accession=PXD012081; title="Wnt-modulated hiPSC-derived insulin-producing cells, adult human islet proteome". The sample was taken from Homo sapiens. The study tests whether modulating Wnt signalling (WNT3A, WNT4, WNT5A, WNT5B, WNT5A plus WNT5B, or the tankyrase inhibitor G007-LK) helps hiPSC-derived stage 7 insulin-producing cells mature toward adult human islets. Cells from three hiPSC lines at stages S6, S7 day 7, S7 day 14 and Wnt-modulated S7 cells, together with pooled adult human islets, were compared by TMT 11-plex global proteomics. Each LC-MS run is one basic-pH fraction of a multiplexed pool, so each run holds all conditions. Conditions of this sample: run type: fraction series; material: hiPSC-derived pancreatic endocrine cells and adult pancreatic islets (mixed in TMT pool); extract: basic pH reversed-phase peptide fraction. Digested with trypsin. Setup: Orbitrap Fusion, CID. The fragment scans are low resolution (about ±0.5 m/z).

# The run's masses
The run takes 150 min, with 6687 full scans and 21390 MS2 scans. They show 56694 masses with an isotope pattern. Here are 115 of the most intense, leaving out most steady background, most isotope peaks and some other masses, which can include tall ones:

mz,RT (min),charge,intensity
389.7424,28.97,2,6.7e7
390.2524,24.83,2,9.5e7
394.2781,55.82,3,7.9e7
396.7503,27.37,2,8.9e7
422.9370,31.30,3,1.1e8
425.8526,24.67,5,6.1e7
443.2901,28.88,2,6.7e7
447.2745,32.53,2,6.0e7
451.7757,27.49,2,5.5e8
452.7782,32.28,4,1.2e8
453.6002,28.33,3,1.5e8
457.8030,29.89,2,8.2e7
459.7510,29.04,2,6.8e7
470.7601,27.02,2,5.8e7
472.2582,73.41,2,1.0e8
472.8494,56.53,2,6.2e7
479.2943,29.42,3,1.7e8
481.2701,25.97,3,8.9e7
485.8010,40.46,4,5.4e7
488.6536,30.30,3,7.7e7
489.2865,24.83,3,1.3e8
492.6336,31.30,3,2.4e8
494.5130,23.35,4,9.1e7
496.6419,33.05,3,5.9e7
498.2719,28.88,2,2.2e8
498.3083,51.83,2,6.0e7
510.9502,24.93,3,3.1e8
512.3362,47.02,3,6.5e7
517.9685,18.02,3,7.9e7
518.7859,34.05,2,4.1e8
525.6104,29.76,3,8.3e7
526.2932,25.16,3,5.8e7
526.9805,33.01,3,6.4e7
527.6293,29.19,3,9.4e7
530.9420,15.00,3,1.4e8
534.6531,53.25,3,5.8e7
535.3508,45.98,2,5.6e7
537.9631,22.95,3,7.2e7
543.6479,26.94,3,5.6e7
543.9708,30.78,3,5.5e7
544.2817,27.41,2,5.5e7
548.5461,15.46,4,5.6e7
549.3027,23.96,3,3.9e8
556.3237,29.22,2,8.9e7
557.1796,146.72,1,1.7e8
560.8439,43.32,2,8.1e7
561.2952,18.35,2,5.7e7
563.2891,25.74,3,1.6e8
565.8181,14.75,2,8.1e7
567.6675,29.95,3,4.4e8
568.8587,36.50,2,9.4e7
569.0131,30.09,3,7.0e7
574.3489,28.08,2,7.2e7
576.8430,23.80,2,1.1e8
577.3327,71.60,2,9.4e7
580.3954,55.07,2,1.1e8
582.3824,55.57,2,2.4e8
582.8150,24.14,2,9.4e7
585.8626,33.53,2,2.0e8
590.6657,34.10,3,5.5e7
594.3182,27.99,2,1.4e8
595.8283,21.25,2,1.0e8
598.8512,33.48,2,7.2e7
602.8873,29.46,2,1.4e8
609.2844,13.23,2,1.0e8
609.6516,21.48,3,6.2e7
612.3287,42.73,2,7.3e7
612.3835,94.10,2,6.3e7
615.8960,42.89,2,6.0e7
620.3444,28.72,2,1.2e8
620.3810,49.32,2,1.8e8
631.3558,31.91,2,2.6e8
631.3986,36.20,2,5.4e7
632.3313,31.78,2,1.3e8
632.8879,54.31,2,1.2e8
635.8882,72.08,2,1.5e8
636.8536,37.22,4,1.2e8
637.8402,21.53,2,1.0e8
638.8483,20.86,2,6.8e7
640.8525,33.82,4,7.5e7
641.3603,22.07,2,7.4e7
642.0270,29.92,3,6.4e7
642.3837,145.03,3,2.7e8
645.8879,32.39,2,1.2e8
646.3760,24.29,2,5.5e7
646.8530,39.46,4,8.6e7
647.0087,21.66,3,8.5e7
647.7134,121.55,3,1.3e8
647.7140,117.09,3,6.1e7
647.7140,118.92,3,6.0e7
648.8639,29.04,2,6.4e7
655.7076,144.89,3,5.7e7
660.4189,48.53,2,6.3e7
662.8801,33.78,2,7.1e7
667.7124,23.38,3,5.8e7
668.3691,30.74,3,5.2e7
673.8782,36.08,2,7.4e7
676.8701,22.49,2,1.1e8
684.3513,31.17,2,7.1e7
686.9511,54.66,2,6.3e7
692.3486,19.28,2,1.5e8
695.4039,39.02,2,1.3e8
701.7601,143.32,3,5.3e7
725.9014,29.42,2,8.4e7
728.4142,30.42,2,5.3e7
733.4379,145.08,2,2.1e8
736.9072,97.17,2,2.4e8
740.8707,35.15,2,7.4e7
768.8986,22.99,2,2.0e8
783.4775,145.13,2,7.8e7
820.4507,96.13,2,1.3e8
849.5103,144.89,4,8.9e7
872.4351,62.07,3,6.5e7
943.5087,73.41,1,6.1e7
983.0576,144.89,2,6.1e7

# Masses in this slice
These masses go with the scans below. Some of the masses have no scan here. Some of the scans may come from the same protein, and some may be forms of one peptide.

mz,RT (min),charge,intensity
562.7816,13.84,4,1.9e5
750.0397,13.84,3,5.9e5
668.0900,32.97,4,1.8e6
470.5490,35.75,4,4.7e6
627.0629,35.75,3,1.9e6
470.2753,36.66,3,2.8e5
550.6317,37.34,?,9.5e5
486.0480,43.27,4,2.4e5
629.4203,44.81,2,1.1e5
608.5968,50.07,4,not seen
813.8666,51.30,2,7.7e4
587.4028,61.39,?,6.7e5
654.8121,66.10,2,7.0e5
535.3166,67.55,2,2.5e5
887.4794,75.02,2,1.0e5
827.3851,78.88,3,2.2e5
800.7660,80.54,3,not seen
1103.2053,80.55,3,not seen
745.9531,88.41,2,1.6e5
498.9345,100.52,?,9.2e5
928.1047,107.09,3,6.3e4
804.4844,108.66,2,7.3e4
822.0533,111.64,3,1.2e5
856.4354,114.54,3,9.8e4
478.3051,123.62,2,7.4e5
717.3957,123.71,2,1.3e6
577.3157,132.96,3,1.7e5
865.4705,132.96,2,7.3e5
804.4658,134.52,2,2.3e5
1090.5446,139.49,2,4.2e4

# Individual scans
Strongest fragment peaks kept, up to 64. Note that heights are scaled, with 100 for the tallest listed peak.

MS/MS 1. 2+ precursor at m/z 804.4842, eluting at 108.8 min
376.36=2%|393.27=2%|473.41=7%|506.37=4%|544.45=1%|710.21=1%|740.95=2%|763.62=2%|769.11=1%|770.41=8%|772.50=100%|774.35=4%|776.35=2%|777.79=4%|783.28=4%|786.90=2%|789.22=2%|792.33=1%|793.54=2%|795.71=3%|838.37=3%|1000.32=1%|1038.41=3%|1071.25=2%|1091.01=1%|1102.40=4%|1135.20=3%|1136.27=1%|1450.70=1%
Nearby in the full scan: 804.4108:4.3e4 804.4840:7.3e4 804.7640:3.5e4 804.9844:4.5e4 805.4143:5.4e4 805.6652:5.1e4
Putative peptide: (tmt)-YIPVLM(ox)AQAK(tmt) (fairly confident, 90%)
From: Intraflagellar transport protein 70B (IFT70B, Q8N4P2) (or a close relative)
Identified fragments:
376.36 → y1
393.27 → b1
506.37 → b2
793.54 → y5
795.71 → precursor-H2O 2+

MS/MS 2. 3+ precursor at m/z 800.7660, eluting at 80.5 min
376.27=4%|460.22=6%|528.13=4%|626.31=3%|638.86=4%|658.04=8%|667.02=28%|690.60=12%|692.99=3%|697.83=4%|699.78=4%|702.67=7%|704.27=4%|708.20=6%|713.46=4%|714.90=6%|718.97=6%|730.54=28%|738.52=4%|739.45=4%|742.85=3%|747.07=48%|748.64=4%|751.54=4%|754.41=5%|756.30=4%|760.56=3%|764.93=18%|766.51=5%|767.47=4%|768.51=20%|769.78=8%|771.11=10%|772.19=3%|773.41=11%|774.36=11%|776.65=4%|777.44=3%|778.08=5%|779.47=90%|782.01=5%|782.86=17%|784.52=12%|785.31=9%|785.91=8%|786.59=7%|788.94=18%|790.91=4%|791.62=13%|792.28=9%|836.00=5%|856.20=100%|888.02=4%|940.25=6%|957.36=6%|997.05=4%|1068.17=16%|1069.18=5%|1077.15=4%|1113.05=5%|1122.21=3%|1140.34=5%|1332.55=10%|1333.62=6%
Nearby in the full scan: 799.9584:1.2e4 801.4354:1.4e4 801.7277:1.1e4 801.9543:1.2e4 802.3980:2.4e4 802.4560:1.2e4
Putative peptide: (tmt)-EANGEPIGAPGTSNHLLLAGPR (fairly confident, 90%)
From: Histone-lysine N-methyltransferase 2D (KMT2D, O14686)
Identified fragments:
626.31 → y6
667.02 → y13 2+
730.54 → y15 2+ or b5
836.00 → y17 2+
888.02 → b16 2+
940.25 → b7
1068.17 → b9
1069.18 → b9 isotope
1332.55 → y13
1333.62 → y13 isotope

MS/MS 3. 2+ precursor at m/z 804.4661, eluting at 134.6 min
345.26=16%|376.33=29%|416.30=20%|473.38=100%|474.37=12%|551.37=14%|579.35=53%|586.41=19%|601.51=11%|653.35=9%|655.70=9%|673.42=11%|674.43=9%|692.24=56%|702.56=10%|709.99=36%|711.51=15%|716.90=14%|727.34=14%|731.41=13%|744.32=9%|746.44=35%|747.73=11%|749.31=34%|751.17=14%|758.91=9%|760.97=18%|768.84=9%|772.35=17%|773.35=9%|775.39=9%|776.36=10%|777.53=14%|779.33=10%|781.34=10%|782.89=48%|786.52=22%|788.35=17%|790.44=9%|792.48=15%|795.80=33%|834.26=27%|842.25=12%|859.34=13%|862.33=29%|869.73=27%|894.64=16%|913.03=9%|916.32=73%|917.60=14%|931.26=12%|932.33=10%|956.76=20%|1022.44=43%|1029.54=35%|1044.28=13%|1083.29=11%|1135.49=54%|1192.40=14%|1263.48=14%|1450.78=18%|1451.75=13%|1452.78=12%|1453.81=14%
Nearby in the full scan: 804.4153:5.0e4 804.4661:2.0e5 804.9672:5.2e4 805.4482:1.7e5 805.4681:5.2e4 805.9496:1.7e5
Putative peptide: (tmt)-DAYIGLC(cam)LPK(tmt) (confident, 99%)
From: PAX3- and PAX7-binding protein 1 (PAXBP1, Q9Y5B6)
Identified fragments:
345.26 → b1
376.33 → y1
416.30 → b2
473.38 → y2
474.37 → y2 isotope
551.37 → a3
579.35 → b3
586.41 → y3
692.24 → b4
731.41 → b5-H2O
746.44 → y4
749.31 → b5
795.80 → precursor-H2O 2+
859.34 → y5
862.33 → b6
916.32 → y6
1022.44 → b7
1029.54 → y7
1135.49 → b8
1192.40 → y8
1263.48 → y9

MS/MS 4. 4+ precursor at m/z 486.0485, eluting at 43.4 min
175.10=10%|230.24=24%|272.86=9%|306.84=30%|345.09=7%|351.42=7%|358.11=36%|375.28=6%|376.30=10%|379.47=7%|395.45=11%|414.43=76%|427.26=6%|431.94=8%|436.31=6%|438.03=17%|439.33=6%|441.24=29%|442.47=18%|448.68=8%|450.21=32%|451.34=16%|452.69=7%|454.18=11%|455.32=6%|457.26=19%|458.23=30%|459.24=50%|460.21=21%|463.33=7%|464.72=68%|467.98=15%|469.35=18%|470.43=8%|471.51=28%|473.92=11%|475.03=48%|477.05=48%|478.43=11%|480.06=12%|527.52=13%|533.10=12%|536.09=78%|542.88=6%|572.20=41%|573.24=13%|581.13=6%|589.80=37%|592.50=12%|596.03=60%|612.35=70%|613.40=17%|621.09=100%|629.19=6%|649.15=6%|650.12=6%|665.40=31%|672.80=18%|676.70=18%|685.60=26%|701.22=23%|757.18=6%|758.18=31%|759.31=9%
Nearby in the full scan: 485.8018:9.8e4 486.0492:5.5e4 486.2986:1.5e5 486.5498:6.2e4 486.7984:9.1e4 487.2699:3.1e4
Putative peptide: (tmt)-DNIQ(deam)GITK(tmt)PAIRR (tentative, 50%); or (tmt)-DN(deam)IQGITK(tmt)PAIRR (tentative, 50%)
Localization is not certain.
From: Histone H4 (H4C1, P62805)
Identified fragments for the leading candidate:
175.10 → y1
306.84 → y5 2+
345.09 → b1
395.45 → y8 3+
414.43 → y9 3+
436.31 → b6 2+
459.24 → b2
460.21 → b2 isotope
533.10 → y12 3+
536.09 → y7 2+
572.20 → b3
573.24 → b3 isotope
589.80 → b12 3+
592.50 → y8 2+
612.35 → y5
613.40 → y5 isotope
621.09 → y9 2+
665.40 → b8 2+
685.60 → y10 2+
701.22 → b4
758.18 → b5
759.31 → b5 isotope

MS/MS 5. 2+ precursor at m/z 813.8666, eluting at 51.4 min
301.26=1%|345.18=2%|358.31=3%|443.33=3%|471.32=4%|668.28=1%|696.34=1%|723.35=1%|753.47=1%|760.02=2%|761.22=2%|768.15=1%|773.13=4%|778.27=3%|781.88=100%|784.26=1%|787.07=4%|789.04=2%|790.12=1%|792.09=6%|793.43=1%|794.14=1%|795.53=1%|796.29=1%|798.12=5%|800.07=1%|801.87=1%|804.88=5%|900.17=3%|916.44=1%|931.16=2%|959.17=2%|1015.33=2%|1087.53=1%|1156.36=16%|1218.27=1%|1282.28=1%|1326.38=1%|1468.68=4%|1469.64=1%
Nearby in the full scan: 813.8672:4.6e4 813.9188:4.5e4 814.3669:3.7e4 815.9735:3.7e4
Putative peptide: (tmt)-DFGFGM(ox)TC(cam)QYR (fairly confident, 90%)
From: Chondroitin sulfate N-acetylgalactosaminyltransferase 1 (CSGALNACT1, Q8TDX6) (or a close relative)
Identified fragments:
804.88 → precursor-H2O 2+
900.17 → b6

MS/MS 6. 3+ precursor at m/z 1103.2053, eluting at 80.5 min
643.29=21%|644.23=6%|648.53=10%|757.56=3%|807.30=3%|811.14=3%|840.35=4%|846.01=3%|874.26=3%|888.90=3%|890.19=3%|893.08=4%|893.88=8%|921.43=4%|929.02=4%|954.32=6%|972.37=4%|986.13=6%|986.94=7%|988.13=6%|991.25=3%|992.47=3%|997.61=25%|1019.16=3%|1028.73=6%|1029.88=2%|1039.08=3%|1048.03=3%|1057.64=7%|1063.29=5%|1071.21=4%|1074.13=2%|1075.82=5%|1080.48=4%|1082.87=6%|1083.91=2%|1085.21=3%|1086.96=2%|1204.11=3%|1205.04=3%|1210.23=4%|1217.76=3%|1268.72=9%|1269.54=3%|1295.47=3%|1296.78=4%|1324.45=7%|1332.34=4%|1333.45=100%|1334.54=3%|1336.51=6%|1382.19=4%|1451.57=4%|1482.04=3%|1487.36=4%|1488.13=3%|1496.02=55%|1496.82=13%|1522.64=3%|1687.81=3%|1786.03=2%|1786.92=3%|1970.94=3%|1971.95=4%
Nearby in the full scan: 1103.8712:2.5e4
Putative peptide: (tmt)-K(tmt)GPVPAATNGC(cam)TGDAN(deam)GHLQEEPPMPTT via the M+1 peak (doubtful, 20%); or (tmt)-K(tmt)GPVPAATN(deam)GC(cam)TGDANGHLQEEPPMPTT via the M+1 peak (doubtful, 20%)
From: Inositol-3-phosphate synthase 1 (ISYNA1, Q9NPH2), if the peptide is right
Identified fragments for the leading candidate:
643.29 → y6
840.35 → b4
893.08 → b14 2+
986.13 → b16 2+
997.61 → b25 3+ or y19-H2O 2+
1082.87 → b18 2+
1336.51 → y12
1451.57 → y13
1522.64 → y14
1970.94 → b16
1971.95 → b16 isotope

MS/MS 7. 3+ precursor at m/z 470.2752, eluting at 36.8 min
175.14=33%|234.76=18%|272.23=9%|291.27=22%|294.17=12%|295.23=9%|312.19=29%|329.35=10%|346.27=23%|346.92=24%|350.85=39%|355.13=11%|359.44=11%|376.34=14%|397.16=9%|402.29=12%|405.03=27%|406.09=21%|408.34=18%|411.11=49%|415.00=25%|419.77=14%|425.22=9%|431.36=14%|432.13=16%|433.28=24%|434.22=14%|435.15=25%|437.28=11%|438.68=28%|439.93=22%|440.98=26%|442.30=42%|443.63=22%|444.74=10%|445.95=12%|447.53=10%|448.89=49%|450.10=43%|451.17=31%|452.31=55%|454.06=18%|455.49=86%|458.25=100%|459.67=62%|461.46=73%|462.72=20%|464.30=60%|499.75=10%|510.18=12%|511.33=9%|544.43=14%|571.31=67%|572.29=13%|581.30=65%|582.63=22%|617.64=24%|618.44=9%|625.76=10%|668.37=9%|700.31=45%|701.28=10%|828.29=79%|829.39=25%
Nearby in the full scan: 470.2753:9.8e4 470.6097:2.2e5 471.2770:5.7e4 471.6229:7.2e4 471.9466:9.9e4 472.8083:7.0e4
Putative peptide: (tmt)-VLEEQIGVHR (confident, 99%)
From: Histone-lysine N-methyltransferase 2D (KMT2D, O14686)
Identified fragments:
175.14 → y1
234.76 → y4 2+
291.27 → y5 2+
312.19 → y2
329.35 → b1
411.11 → y3
415.00 → b5 2+
419.77 → y7 2+
442.30 → b2
464.30 → precursor-H2O 3+
499.75 → b7 2+
571.31 → b3
572.29 → b3 isotope
581.30 → y5
700.31 → b4
701.28 → b4 isotope
828.29 → b5
829.39 → b5 isotope

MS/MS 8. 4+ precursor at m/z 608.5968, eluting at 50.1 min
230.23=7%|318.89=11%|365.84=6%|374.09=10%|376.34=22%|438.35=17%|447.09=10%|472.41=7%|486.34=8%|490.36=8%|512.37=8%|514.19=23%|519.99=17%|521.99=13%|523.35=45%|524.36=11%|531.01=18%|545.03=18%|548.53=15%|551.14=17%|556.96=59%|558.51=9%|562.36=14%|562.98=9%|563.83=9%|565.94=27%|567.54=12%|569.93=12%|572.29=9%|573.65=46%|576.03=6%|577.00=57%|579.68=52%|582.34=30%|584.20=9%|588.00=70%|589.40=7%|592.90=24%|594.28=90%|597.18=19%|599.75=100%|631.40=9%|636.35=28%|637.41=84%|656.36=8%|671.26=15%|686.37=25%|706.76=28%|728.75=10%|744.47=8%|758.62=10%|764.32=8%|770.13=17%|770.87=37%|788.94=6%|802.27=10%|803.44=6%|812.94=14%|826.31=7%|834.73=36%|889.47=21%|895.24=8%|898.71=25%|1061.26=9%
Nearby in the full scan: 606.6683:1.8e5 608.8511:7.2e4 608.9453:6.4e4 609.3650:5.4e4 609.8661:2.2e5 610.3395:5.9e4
Putative peptide: (tmt)-AHQNLSHIPLAQQQLM(ox)K(tmt) (confident, 99%)
From: Isoform 2 of Ribonucleoprotein PTB-binding 2 (RAVER2, Q9HCJ3-2)
Identified fragments:
318.89 → y3 2+
376.34 → y1
438.35 → b2
514.19 → b12 3+
523.35 → y2
524.36 → y2 isotope
556.96 → b13 3+ or b8-H2O 2+
565.94 → b8 2+
599.75 → b14 3+
636.35 → y3
637.41 → b15 3+
671.26 → b10 2+
686.37 → b16 3+
706.76 → b11 2+
764.32 → y4
770.87 → b12 2+
834.73 → b13 2+
889.47 → b14-H2O 2+
898.71 → b14 2+

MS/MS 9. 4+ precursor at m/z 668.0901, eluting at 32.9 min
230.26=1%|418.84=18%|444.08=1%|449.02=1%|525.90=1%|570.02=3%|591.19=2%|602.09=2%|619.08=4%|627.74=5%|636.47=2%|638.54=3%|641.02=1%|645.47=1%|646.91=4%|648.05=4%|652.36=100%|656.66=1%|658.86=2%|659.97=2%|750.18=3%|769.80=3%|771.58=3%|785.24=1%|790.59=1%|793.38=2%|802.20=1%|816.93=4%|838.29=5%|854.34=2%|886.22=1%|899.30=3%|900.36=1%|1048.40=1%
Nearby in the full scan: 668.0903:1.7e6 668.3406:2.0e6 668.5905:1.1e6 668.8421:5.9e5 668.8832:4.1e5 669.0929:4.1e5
Putative peptide: (tmt)-AYSSFNPAM(ox)SDPNRPPC(cam)RK(tmt) (fairly confident, 90%)
From: Carboxypeptidase E (CPE, P16870)
Identified fragments:
418.84 → y8 3+
591.19 → y13 3+
899.30 → b6
900.36 → b6 isotope

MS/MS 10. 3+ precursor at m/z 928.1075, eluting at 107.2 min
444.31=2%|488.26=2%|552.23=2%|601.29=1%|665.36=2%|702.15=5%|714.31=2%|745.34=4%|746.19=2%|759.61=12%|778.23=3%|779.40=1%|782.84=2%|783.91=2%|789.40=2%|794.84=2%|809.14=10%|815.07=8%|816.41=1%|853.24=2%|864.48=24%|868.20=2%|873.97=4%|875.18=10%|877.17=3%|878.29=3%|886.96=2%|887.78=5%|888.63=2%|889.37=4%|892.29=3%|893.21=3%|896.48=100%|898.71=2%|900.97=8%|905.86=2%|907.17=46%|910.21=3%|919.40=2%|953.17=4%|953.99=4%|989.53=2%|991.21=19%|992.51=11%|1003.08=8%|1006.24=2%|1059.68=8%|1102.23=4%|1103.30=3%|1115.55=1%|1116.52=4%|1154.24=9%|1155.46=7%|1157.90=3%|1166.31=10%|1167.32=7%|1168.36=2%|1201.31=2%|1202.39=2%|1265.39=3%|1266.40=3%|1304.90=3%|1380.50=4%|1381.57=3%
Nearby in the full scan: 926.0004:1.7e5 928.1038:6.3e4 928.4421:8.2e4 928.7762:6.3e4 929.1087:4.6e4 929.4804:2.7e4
Putative peptide: (tmt)-AVQC(cam)TSDYPEHVC(cam)EVLLTM(ox)ER (confident, 99%)
From: Spliceosome associated factor 3, U4/U6 recycling protein (SART3, Q15020)
Identified fragments:
552.23 → y4
759.61 → b11 2+
778.23 → y6
779.40 → y6 isotope
809.14 → b12 2+
815.07 → y13 2+
877.17 → y7
896.48 → y14 2+
953.17 → b14 2+
991.21 → b7
1003.08 → b15 2+
1154.24 → b8
1166.31 → y9
1167.32 → y9 isotope
1265.39 → y10
1266.40 → y10 isotope
1380.50 → b10
1381.57 → b10 isotope

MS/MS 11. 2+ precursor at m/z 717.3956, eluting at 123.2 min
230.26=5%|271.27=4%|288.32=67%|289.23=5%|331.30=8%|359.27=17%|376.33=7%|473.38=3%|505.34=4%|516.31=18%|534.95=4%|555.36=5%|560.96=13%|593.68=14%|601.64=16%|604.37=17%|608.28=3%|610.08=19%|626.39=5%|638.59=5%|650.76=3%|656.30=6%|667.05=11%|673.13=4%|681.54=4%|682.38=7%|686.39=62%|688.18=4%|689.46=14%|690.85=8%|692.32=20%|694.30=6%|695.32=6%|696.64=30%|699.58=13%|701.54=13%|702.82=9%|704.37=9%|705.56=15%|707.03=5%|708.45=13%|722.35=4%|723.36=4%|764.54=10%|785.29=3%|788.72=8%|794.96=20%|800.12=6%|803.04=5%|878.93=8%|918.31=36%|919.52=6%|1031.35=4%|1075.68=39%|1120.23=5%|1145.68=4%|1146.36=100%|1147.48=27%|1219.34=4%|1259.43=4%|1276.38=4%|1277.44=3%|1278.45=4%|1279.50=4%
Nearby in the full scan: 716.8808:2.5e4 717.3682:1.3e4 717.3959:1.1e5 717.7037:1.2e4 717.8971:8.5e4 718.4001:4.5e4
Putative peptide: (tmt)-EPVTFDLDIR (confident, 99%)
From: FRAS1-related extracellular matrix protein 2 (FREM2, Q5SZK8)
Identified fragments:
271.27 → y2-NH3
288.32 → y2
331.30 → a1
359.27 → b1
516.31 → y4
555.36 → b3
638.59 → b4-H2O
656.30 → b4
708.45 → precursor-H2O 2+
918.31 → b6
1075.68 → y9
1146.36 → b8
1147.48 → b8 isotope

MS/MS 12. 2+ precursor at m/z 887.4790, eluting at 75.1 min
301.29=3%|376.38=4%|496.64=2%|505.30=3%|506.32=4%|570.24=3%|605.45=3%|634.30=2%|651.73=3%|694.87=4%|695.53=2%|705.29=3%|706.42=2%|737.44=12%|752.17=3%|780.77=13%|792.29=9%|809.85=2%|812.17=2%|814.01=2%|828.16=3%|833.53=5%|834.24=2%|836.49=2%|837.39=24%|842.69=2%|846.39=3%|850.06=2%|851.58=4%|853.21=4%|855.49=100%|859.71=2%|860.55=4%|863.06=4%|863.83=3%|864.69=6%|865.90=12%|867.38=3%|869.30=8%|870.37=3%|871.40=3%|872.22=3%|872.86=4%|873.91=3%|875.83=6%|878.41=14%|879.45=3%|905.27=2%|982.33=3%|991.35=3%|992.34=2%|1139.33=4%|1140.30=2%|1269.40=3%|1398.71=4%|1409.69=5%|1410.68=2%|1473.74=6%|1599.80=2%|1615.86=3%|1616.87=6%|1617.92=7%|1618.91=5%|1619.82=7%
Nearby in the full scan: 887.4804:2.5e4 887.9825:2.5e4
Putative peptide: (tmt)-APGGPM(ox)LLPQTYGAR (fairly confident, 90%)
From: Spliceosome associated factor 3, U4/U6 recycling protein (SART3, Q15020)
Identified fragments:
301.29 → b1
737.44 → y14 2+
792.29 → y7
869.30 → b7
870.37 → b7 isotope
878.41 → precursor-H2O 2+
905.27 → y8
982.33 → b8
1473.74 → y14
1599.80 → b14

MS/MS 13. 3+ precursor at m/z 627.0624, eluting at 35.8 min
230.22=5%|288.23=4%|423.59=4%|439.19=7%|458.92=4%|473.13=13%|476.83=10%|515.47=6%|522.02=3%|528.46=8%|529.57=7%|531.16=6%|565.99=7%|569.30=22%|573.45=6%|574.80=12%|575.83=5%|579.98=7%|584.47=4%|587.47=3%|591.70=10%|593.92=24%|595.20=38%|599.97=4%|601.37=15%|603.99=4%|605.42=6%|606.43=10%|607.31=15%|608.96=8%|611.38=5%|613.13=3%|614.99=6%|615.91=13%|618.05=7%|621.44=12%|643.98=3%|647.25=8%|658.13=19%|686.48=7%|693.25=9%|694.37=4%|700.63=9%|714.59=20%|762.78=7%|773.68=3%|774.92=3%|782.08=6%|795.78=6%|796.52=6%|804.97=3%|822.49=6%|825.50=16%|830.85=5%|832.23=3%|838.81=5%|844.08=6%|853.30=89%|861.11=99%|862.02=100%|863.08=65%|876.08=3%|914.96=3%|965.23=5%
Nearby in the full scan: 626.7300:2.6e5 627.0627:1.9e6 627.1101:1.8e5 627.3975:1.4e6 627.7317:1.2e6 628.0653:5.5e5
Putative peptide: (tmt)-K(tmt)K(tmt)LEQLYNR (confident, 99%)
From: DCN1-like protein 1 (DCUN1D1, Q96GG9)
Identified fragments:
473.13 → b2 2+
476.83 → b6 3+
569.30 → b8 3+
587.47 → b1
593.92 → b4 2+
621.44 → precursor-H2O 3+
647.25 → y8 2+
658.13 → b5 2+
693.25 → y5
694.37 → y5 isotope
714.59 → b6 2+
822.49 → y6
853.30 → b8 2+

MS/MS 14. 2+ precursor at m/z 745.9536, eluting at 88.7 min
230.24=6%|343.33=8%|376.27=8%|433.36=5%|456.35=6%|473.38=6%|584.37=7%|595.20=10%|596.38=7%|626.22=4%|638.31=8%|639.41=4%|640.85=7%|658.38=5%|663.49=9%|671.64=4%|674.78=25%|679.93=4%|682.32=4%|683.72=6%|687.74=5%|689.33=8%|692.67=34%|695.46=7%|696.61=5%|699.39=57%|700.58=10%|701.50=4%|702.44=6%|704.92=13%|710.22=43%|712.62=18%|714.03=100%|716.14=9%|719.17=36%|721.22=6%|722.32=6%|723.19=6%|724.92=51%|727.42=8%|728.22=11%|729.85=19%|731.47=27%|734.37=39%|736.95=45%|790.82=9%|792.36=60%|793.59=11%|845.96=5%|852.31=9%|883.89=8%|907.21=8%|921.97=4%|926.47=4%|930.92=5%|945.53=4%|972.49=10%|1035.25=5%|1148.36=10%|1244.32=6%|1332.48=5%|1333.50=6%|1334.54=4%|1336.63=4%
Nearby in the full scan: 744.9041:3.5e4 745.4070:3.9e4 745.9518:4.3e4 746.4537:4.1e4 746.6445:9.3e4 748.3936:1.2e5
Putative peptide: (tmt)-ILQDPVYGK(tmt) (confident, 99%)
From: Vacuolar protein sorting-associated protein 8 homolog (VPS8, Q8N3P4)
Identified fragments:
343.33 → b1
376.27 → y1
433.36 → y2
456.35 → b2
584.37 → b3
682.32 → b4-NH3
695.46 → y4
699.39 → b4
700.58 → b4 isotope
736.95 → precursor-H2O 2+
792.36 → y5
907.21 → y6
1148.36 → y8

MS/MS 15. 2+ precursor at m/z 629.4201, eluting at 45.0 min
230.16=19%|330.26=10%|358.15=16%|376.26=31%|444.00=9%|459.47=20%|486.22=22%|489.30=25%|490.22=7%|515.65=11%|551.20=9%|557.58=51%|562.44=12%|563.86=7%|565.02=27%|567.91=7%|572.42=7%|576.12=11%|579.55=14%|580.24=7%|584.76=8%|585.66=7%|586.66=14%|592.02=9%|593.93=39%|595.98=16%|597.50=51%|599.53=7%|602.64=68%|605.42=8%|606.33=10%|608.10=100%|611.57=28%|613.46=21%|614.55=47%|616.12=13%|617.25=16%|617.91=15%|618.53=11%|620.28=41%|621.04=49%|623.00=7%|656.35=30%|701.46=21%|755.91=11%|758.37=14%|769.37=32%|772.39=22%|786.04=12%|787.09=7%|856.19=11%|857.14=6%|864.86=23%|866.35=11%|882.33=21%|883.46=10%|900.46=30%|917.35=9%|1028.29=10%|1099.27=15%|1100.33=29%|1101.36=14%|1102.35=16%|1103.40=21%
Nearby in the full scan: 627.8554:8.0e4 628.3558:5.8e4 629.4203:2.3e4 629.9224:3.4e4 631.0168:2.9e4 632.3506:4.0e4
Putative peptide: (tmt)-QQAVLLK(tmt) (confident, 99%)
From: Bromodomain adjacent to zinc finger domain protein 2B (BAZ2B, Q9UIF8)
Identified fragments:
330.26 → a1
358.15 → b1
376.26 → y1
486.22 → b2
489.30 → y2
490.22 → y2 isotope
602.64 → y3
620.28 → precursor-H2O 2+
656.35 → b4
701.46 → y4
769.37 → b5
772.39 → y5
882.33 → b6
883.46 → b6 isotope
900.46 → y6

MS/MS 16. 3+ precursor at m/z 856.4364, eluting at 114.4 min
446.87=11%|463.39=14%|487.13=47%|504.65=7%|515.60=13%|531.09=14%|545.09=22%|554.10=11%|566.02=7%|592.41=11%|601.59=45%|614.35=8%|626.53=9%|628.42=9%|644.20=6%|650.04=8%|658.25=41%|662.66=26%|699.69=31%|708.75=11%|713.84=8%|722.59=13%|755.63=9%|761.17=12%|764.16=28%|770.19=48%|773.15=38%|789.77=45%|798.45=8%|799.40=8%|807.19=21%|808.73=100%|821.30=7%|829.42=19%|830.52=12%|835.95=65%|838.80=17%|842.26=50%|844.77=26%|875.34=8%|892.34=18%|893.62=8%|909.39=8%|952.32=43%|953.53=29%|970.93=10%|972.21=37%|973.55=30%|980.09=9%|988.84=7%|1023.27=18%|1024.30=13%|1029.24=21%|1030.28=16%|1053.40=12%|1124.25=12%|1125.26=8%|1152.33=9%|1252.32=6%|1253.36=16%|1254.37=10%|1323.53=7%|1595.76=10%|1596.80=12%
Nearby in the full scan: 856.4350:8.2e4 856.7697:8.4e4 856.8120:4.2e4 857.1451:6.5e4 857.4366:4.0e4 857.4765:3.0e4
Putative peptide: (tmt)-VSLDM(ox)M(ox)SVQANTGPPWESK(tmt) (confident, 99%)
From: Protein O-glucosyltransferase 2 (POGLUT2, Q6UW63)
Identified fragments:
463.39 → y2
487.13 → y6 2+
515.60 → y7 2+
566.02 → y8 2+
592.41 → y3
644.20 → b4
658.25 → y10 2+
662.66 → b10 2+
722.59 → y11 2+
770.19 → b12 2+
789.77 → b13-H2O 2+
798.45 → b13 2+
875.34 → y5
972.21 → y6
988.84 → b16 2+
1053.40 → b17 2+
1323.53 → b10
1595.76 → b13
1596.80 → b13 isotope

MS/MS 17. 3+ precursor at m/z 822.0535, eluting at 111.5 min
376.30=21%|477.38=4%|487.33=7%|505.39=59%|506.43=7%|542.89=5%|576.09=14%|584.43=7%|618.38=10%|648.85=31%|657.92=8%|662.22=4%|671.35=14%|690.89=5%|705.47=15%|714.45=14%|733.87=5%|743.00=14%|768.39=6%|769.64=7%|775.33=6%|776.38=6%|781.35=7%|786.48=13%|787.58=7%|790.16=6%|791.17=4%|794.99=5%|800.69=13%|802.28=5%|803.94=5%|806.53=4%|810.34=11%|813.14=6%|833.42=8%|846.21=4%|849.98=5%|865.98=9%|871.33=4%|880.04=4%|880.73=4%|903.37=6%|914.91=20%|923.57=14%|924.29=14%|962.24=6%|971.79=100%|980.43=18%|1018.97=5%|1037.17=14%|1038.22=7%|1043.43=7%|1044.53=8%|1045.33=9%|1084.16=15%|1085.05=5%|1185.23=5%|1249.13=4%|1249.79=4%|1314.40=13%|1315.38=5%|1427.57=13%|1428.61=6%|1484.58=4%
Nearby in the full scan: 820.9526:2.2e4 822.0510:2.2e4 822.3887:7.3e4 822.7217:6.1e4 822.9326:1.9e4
Putative peptide: (tmt)-QEFM(ox)DGMTELGC(cam)DSIEK(tmt) (fairly confident, 85%); or (tmt)-QEFMDGM(ox)TELGC(cam)DSIEK(tmt) (doubtful, 10%)
Localization is not certain.
From: DCN1-like protein 1 (DCUN1D1, Q96GG9)
Identified fragments for the leading candidate:
376.30 → y1
505.39 → y2
506.43 → y2 isotope
576.09 → y8 2+
618.38 → y3
648.85 → b9-H2O 2+
657.92 → b9 2+
690.89 → y10 2+
705.47 → y4
714.45 → b10 2+
733.87 → b11-H2O 2+
743.00 → b11 2+
781.35 → b4
833.42 → y13-H2O 2+
871.33 → b13-H2O 2+
914.91 → b14-H2O 2+
924.29 → b14 2+
971.79 → b15-H2O 2+
980.43 → y6 or b15 2+
1084.16 → b7
1085.05 → b7 isotope
1314.40 → b9
1315.38 → b9 isotope
1427.57 → b10
1428.61 → b10 isotope
1484.58 → b11

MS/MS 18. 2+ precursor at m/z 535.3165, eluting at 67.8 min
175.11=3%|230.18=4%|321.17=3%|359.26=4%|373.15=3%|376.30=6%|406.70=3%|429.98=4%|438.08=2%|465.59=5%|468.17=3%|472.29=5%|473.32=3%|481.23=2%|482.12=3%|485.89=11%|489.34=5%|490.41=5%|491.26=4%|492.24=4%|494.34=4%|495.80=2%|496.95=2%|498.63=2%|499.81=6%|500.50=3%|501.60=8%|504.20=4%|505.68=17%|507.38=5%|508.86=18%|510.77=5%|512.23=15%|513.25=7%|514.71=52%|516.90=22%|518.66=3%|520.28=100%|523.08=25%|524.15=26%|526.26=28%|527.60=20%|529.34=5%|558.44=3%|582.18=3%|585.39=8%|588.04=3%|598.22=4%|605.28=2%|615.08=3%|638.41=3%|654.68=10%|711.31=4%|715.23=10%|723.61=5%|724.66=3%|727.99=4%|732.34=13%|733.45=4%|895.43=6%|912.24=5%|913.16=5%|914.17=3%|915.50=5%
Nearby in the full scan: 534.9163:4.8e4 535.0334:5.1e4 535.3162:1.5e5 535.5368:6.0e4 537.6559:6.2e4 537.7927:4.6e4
Putative peptide: none found

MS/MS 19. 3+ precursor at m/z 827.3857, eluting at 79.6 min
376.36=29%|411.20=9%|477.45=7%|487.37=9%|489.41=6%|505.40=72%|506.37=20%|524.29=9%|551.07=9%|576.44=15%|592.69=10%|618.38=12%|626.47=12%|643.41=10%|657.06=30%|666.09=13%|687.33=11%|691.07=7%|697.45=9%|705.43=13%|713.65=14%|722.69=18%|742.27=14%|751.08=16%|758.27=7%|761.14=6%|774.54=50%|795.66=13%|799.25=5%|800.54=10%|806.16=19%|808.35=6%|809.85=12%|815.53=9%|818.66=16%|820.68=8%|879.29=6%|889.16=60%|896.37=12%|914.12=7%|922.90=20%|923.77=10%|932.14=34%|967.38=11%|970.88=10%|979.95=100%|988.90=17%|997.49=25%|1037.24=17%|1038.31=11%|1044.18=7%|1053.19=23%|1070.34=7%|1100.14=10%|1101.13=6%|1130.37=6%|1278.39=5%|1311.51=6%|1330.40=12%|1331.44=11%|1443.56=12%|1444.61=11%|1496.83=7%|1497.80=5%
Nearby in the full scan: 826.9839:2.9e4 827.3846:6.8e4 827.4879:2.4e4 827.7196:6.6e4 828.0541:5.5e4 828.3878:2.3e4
Against scan 17, this peptide measures about 16.00 Da heavier. The peaks in common include scan 17's y1, y2, y3, y4 and y10 2+. Moved by the same mass, divided by the ion's charge: that scan's b9 to 1330.40, b9 2+ to 666.09, b10 to 1443.56, b10 2+ to 722.69, b11 2+ to 751.08.
Putative peptide: (tmt)-QEFM(ox)DGM(ox)TELGC(cam)DSIEK(tmt) (confident, 99%)
From: DCN1-like protein 1 (DCUN1D1, Q96GG9)
Identified fragments:
376.36 → y1
477.45 → b6 2+
487.37 → b2 or y2-H2O
505.40 → y2
506.37 → y2 isotope
618.38 → y3
657.06 → b9-H2O 2+
666.09 → b9 2+
687.33 → y4-H2O
691.07 → y10 2+
705.43 → y4
722.69 → b10 2+
751.08 → b11 2+
820.68 → y5
896.37 → b5
922.90 → b14-H2O 2+
932.14 → b14 2+
997.49 → y15 2+
1044.18 → b16-H2O 2+
1053.19 → b16 2+ or y16-H2O 2+
1330.40 → b9
1331.44 → b9 isotope
1443.56 → b10
1444.61 → b10 isotope

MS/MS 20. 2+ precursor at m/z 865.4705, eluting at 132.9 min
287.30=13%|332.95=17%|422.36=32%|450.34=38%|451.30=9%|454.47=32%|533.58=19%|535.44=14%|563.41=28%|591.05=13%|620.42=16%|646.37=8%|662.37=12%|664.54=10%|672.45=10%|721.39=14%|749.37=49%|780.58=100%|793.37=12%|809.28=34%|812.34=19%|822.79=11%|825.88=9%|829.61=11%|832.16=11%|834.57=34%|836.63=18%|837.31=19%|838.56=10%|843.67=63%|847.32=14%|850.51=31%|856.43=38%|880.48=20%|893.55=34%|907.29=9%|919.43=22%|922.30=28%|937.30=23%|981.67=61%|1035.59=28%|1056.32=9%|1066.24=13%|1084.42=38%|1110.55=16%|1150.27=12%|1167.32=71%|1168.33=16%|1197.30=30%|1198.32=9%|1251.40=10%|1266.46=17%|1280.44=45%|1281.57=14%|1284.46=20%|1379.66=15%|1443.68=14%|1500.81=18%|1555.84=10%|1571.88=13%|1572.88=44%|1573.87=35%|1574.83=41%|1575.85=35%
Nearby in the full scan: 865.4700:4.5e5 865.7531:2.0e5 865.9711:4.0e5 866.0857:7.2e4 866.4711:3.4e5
Putative peptide: (tmt)-GYLGETSFISIGTR (confident, 99%)
From: FRAS1-related extracellular matrix protein 2 (FREM2, Q5SZK8)
Identified fragments:
287.30 → b1
332.95 → y3
422.36 → a2
450.34 → b2
451.30 → b2 isotope
535.44 → a3
563.41 → b3
620.42 → b4
646.37 → y6
721.39 → a5
749.37 → b5
793.37 → y7
850.51 → b6
856.43 → precursor-H2O 2+
880.48 → y8
919.43 → b7-H2O
937.30 → b7
981.67 → y9
1084.42 → b8
1110.55 → y10
1167.32 → y11
1168.33 → y11 isotope
1266.46 → b10-H2O
1280.44 → y12
1281.57 → y12 isotope
1284.46 → b10
1379.66 → b11-H2O
1443.68 → y13
1555.84 → b13

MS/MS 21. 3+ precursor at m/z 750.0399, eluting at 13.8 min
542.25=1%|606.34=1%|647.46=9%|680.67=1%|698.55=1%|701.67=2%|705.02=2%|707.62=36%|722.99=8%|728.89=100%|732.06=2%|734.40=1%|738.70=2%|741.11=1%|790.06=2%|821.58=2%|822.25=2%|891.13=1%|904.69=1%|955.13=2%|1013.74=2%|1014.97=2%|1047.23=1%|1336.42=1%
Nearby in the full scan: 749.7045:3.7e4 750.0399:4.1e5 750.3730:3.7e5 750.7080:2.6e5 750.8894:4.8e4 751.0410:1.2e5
Putative peptide: (tmt)-M(ox)NDSM(ox)DTSNK(tmt)EEK(tmt) (fairly confident, 90%)
From: Retinoblastoma-associated protein (RB1, P06400)
Identified fragments:
647.46 → y7 2+

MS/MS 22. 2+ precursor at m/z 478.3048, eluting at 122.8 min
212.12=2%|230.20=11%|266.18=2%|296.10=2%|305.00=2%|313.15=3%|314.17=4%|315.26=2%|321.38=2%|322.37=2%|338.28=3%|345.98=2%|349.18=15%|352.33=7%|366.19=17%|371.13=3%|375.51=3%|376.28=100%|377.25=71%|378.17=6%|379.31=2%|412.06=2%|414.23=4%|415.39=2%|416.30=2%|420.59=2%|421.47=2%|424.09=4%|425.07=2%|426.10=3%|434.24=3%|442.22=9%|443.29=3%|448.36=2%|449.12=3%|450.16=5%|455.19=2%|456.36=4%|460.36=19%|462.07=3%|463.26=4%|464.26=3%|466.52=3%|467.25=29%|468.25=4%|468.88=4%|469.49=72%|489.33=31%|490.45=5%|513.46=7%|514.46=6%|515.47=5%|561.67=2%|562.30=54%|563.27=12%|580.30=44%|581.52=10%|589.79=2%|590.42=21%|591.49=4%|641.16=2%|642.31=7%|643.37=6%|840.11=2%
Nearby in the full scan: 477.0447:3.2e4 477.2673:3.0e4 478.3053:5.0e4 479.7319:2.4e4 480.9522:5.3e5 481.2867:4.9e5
Putative peptide: no confident match

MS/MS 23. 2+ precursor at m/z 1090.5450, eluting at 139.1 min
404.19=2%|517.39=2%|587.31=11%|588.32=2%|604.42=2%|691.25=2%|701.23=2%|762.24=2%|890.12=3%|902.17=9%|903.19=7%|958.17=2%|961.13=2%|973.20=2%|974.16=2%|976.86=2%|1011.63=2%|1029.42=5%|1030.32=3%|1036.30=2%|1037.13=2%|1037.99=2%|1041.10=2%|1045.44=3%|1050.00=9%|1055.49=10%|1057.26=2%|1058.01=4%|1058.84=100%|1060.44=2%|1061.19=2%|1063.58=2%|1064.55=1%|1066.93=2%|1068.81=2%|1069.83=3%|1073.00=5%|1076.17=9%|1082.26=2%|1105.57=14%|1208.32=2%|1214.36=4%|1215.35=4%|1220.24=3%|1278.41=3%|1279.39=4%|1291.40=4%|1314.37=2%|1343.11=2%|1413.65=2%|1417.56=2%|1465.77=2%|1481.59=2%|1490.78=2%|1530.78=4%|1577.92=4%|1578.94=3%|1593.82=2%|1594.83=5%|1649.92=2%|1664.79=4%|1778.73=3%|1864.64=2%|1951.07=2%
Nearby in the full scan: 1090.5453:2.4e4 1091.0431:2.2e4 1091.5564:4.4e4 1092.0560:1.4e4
Putative peptide: (tmt)-ELDLSDANPEVTM(ox)TMLR (doubtful, 30%); or (tmt)-ELDLSDANPEVTMTM(ox)LR (doubtful, 20%); or (tmt)-AEDLAEDSGSSLYGRAPGR (doubtful, 15%)
From: Rabankyrin-5 (ANKFY1, Q9P2R3), if the peptide is right
Identified fragments for the leading candidate:
587.31 → b3
588.32 → b3 isotope
902.17 → b6
973.20 → b7
1076.17 → y9-NH3
1278.41 → y11

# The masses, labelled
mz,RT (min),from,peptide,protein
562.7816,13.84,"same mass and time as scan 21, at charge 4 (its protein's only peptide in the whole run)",(tmt)-M(ox)NDSM(ox)DTSNK(tmt)EEK(tmt),RB1 (rests on one peptide)
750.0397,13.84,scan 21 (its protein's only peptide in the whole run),(tmt)-M(ox)NDSM(ox)DTSNK(tmt)EEK(tmt),RB1 (rests on one peptide)
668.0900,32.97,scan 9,(tmt)-AYSSFNPAM(ox)SDPNRPPC(cam)RK(tmt),CPE
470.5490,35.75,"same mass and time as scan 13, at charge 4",(tmt)-K(tmt)K(tmt)LEQLYNR,DCUN1D1
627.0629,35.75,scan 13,(tmt)-K(tmt)K(tmt)LEQLYNR,DCUN1D1
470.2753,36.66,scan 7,(tmt)-VLEEQIGVHR,KMT2D
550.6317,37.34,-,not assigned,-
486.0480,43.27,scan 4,(tmt)-DNIQ(deam)GITK(tmt)PAIRR (site uncertain),H4C1
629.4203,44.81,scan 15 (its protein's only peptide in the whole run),(tmt)-QQAVLLK(tmt),BAZ2B (rests on one peptide)
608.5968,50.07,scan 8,(tmt)-AHQNLSHIPLAQQQLM(ox)K(tmt),RAVER2
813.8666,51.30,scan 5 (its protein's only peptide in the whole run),(tmt)-DFGFGM(ox)TC(cam)QYR,CSGALNACT1 (or a close relative) (rests on one peptide)
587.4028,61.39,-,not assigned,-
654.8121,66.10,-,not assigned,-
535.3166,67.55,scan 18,not assigned,-
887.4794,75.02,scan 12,(tmt)-APGGPM(ox)LLPQTYGAR,SART3
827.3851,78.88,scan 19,(tmt)-QEFM(ox)DGM(ox)TELGC(cam)DSIEK(tmt),DCUN1D1
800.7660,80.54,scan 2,(tmt)-EANGEPIGAPGTSNHLLLAGPR,KMT2D
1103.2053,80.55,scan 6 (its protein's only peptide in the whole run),(tmt)-K(tmt)GPVPAATNGC(cam)TGDAN(deam)GHLQEEPPMPTT via the M+1 peak (only a guess),"ISYNA1, if the peptide is right (rests on one peptide)"
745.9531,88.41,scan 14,(tmt)-ILQDPVYGK(tmt),VPS8
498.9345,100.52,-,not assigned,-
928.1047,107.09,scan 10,(tmt)-AVQC(cam)TSDYPEHVC(cam)EVLLTM(ox)ER,SART3
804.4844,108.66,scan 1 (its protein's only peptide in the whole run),(tmt)-YIPVLM(ox)AQAK(tmt),IFT70B (or a close relative) (rests on one peptide)
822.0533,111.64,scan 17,(tmt)-QEFM(ox)DGMTELGC(cam)DSIEK(tmt) (site uncertain),DCUN1D1
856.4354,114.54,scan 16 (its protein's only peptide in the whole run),(tmt)-VSLDM(ox)M(ox)SVQANTGPPWESK(tmt),POGLUT2 (rests on one peptide)
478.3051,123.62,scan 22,not assigned,-
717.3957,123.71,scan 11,(tmt)-EPVTFDLDIR,FREM2
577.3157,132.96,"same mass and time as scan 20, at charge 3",(tmt)-GYLGETSFISIGTR,FREM2
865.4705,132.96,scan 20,(tmt)-GYLGETSFISIGTR,FREM2
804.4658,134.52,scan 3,(tmt)-DAYIGLC(cam)LPK(tmt),PAXBP1
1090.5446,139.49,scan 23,(tmt)-ELDLSDANPEVTM(ox)TMLR (only a guess),"ANKFY1, if the peptide is right"

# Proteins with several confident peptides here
- Scans 2 and 7: 2 peptides of Histone-lysine N-methyltransferase 2D (KMT2D, O14686). These scans cover residues 3527-3536 and 4434-4455 of its 5537 residues.
- Scans 10 and 12: 2 peptides of Spliceosome associated factor 3, U4/U6 recycling protein (SART3, Q15020). These scans cover residues 534-554 and 892-906 of its 963 residues.
- Scans 11 and 20: 2 peptides of FRAS1-related extracellular matrix protein 2 (FREM2, Q5SZK8). These scans cover residues 1795-1808 and 2836-2845 of its 3169 residues.
- Scans 13, 17 and 19: 2 peptides of DCN1-like protein 1 (DCUN1D1, Q96GG9). These scans cover residues 63-71 and 120-136 of its 259 residues.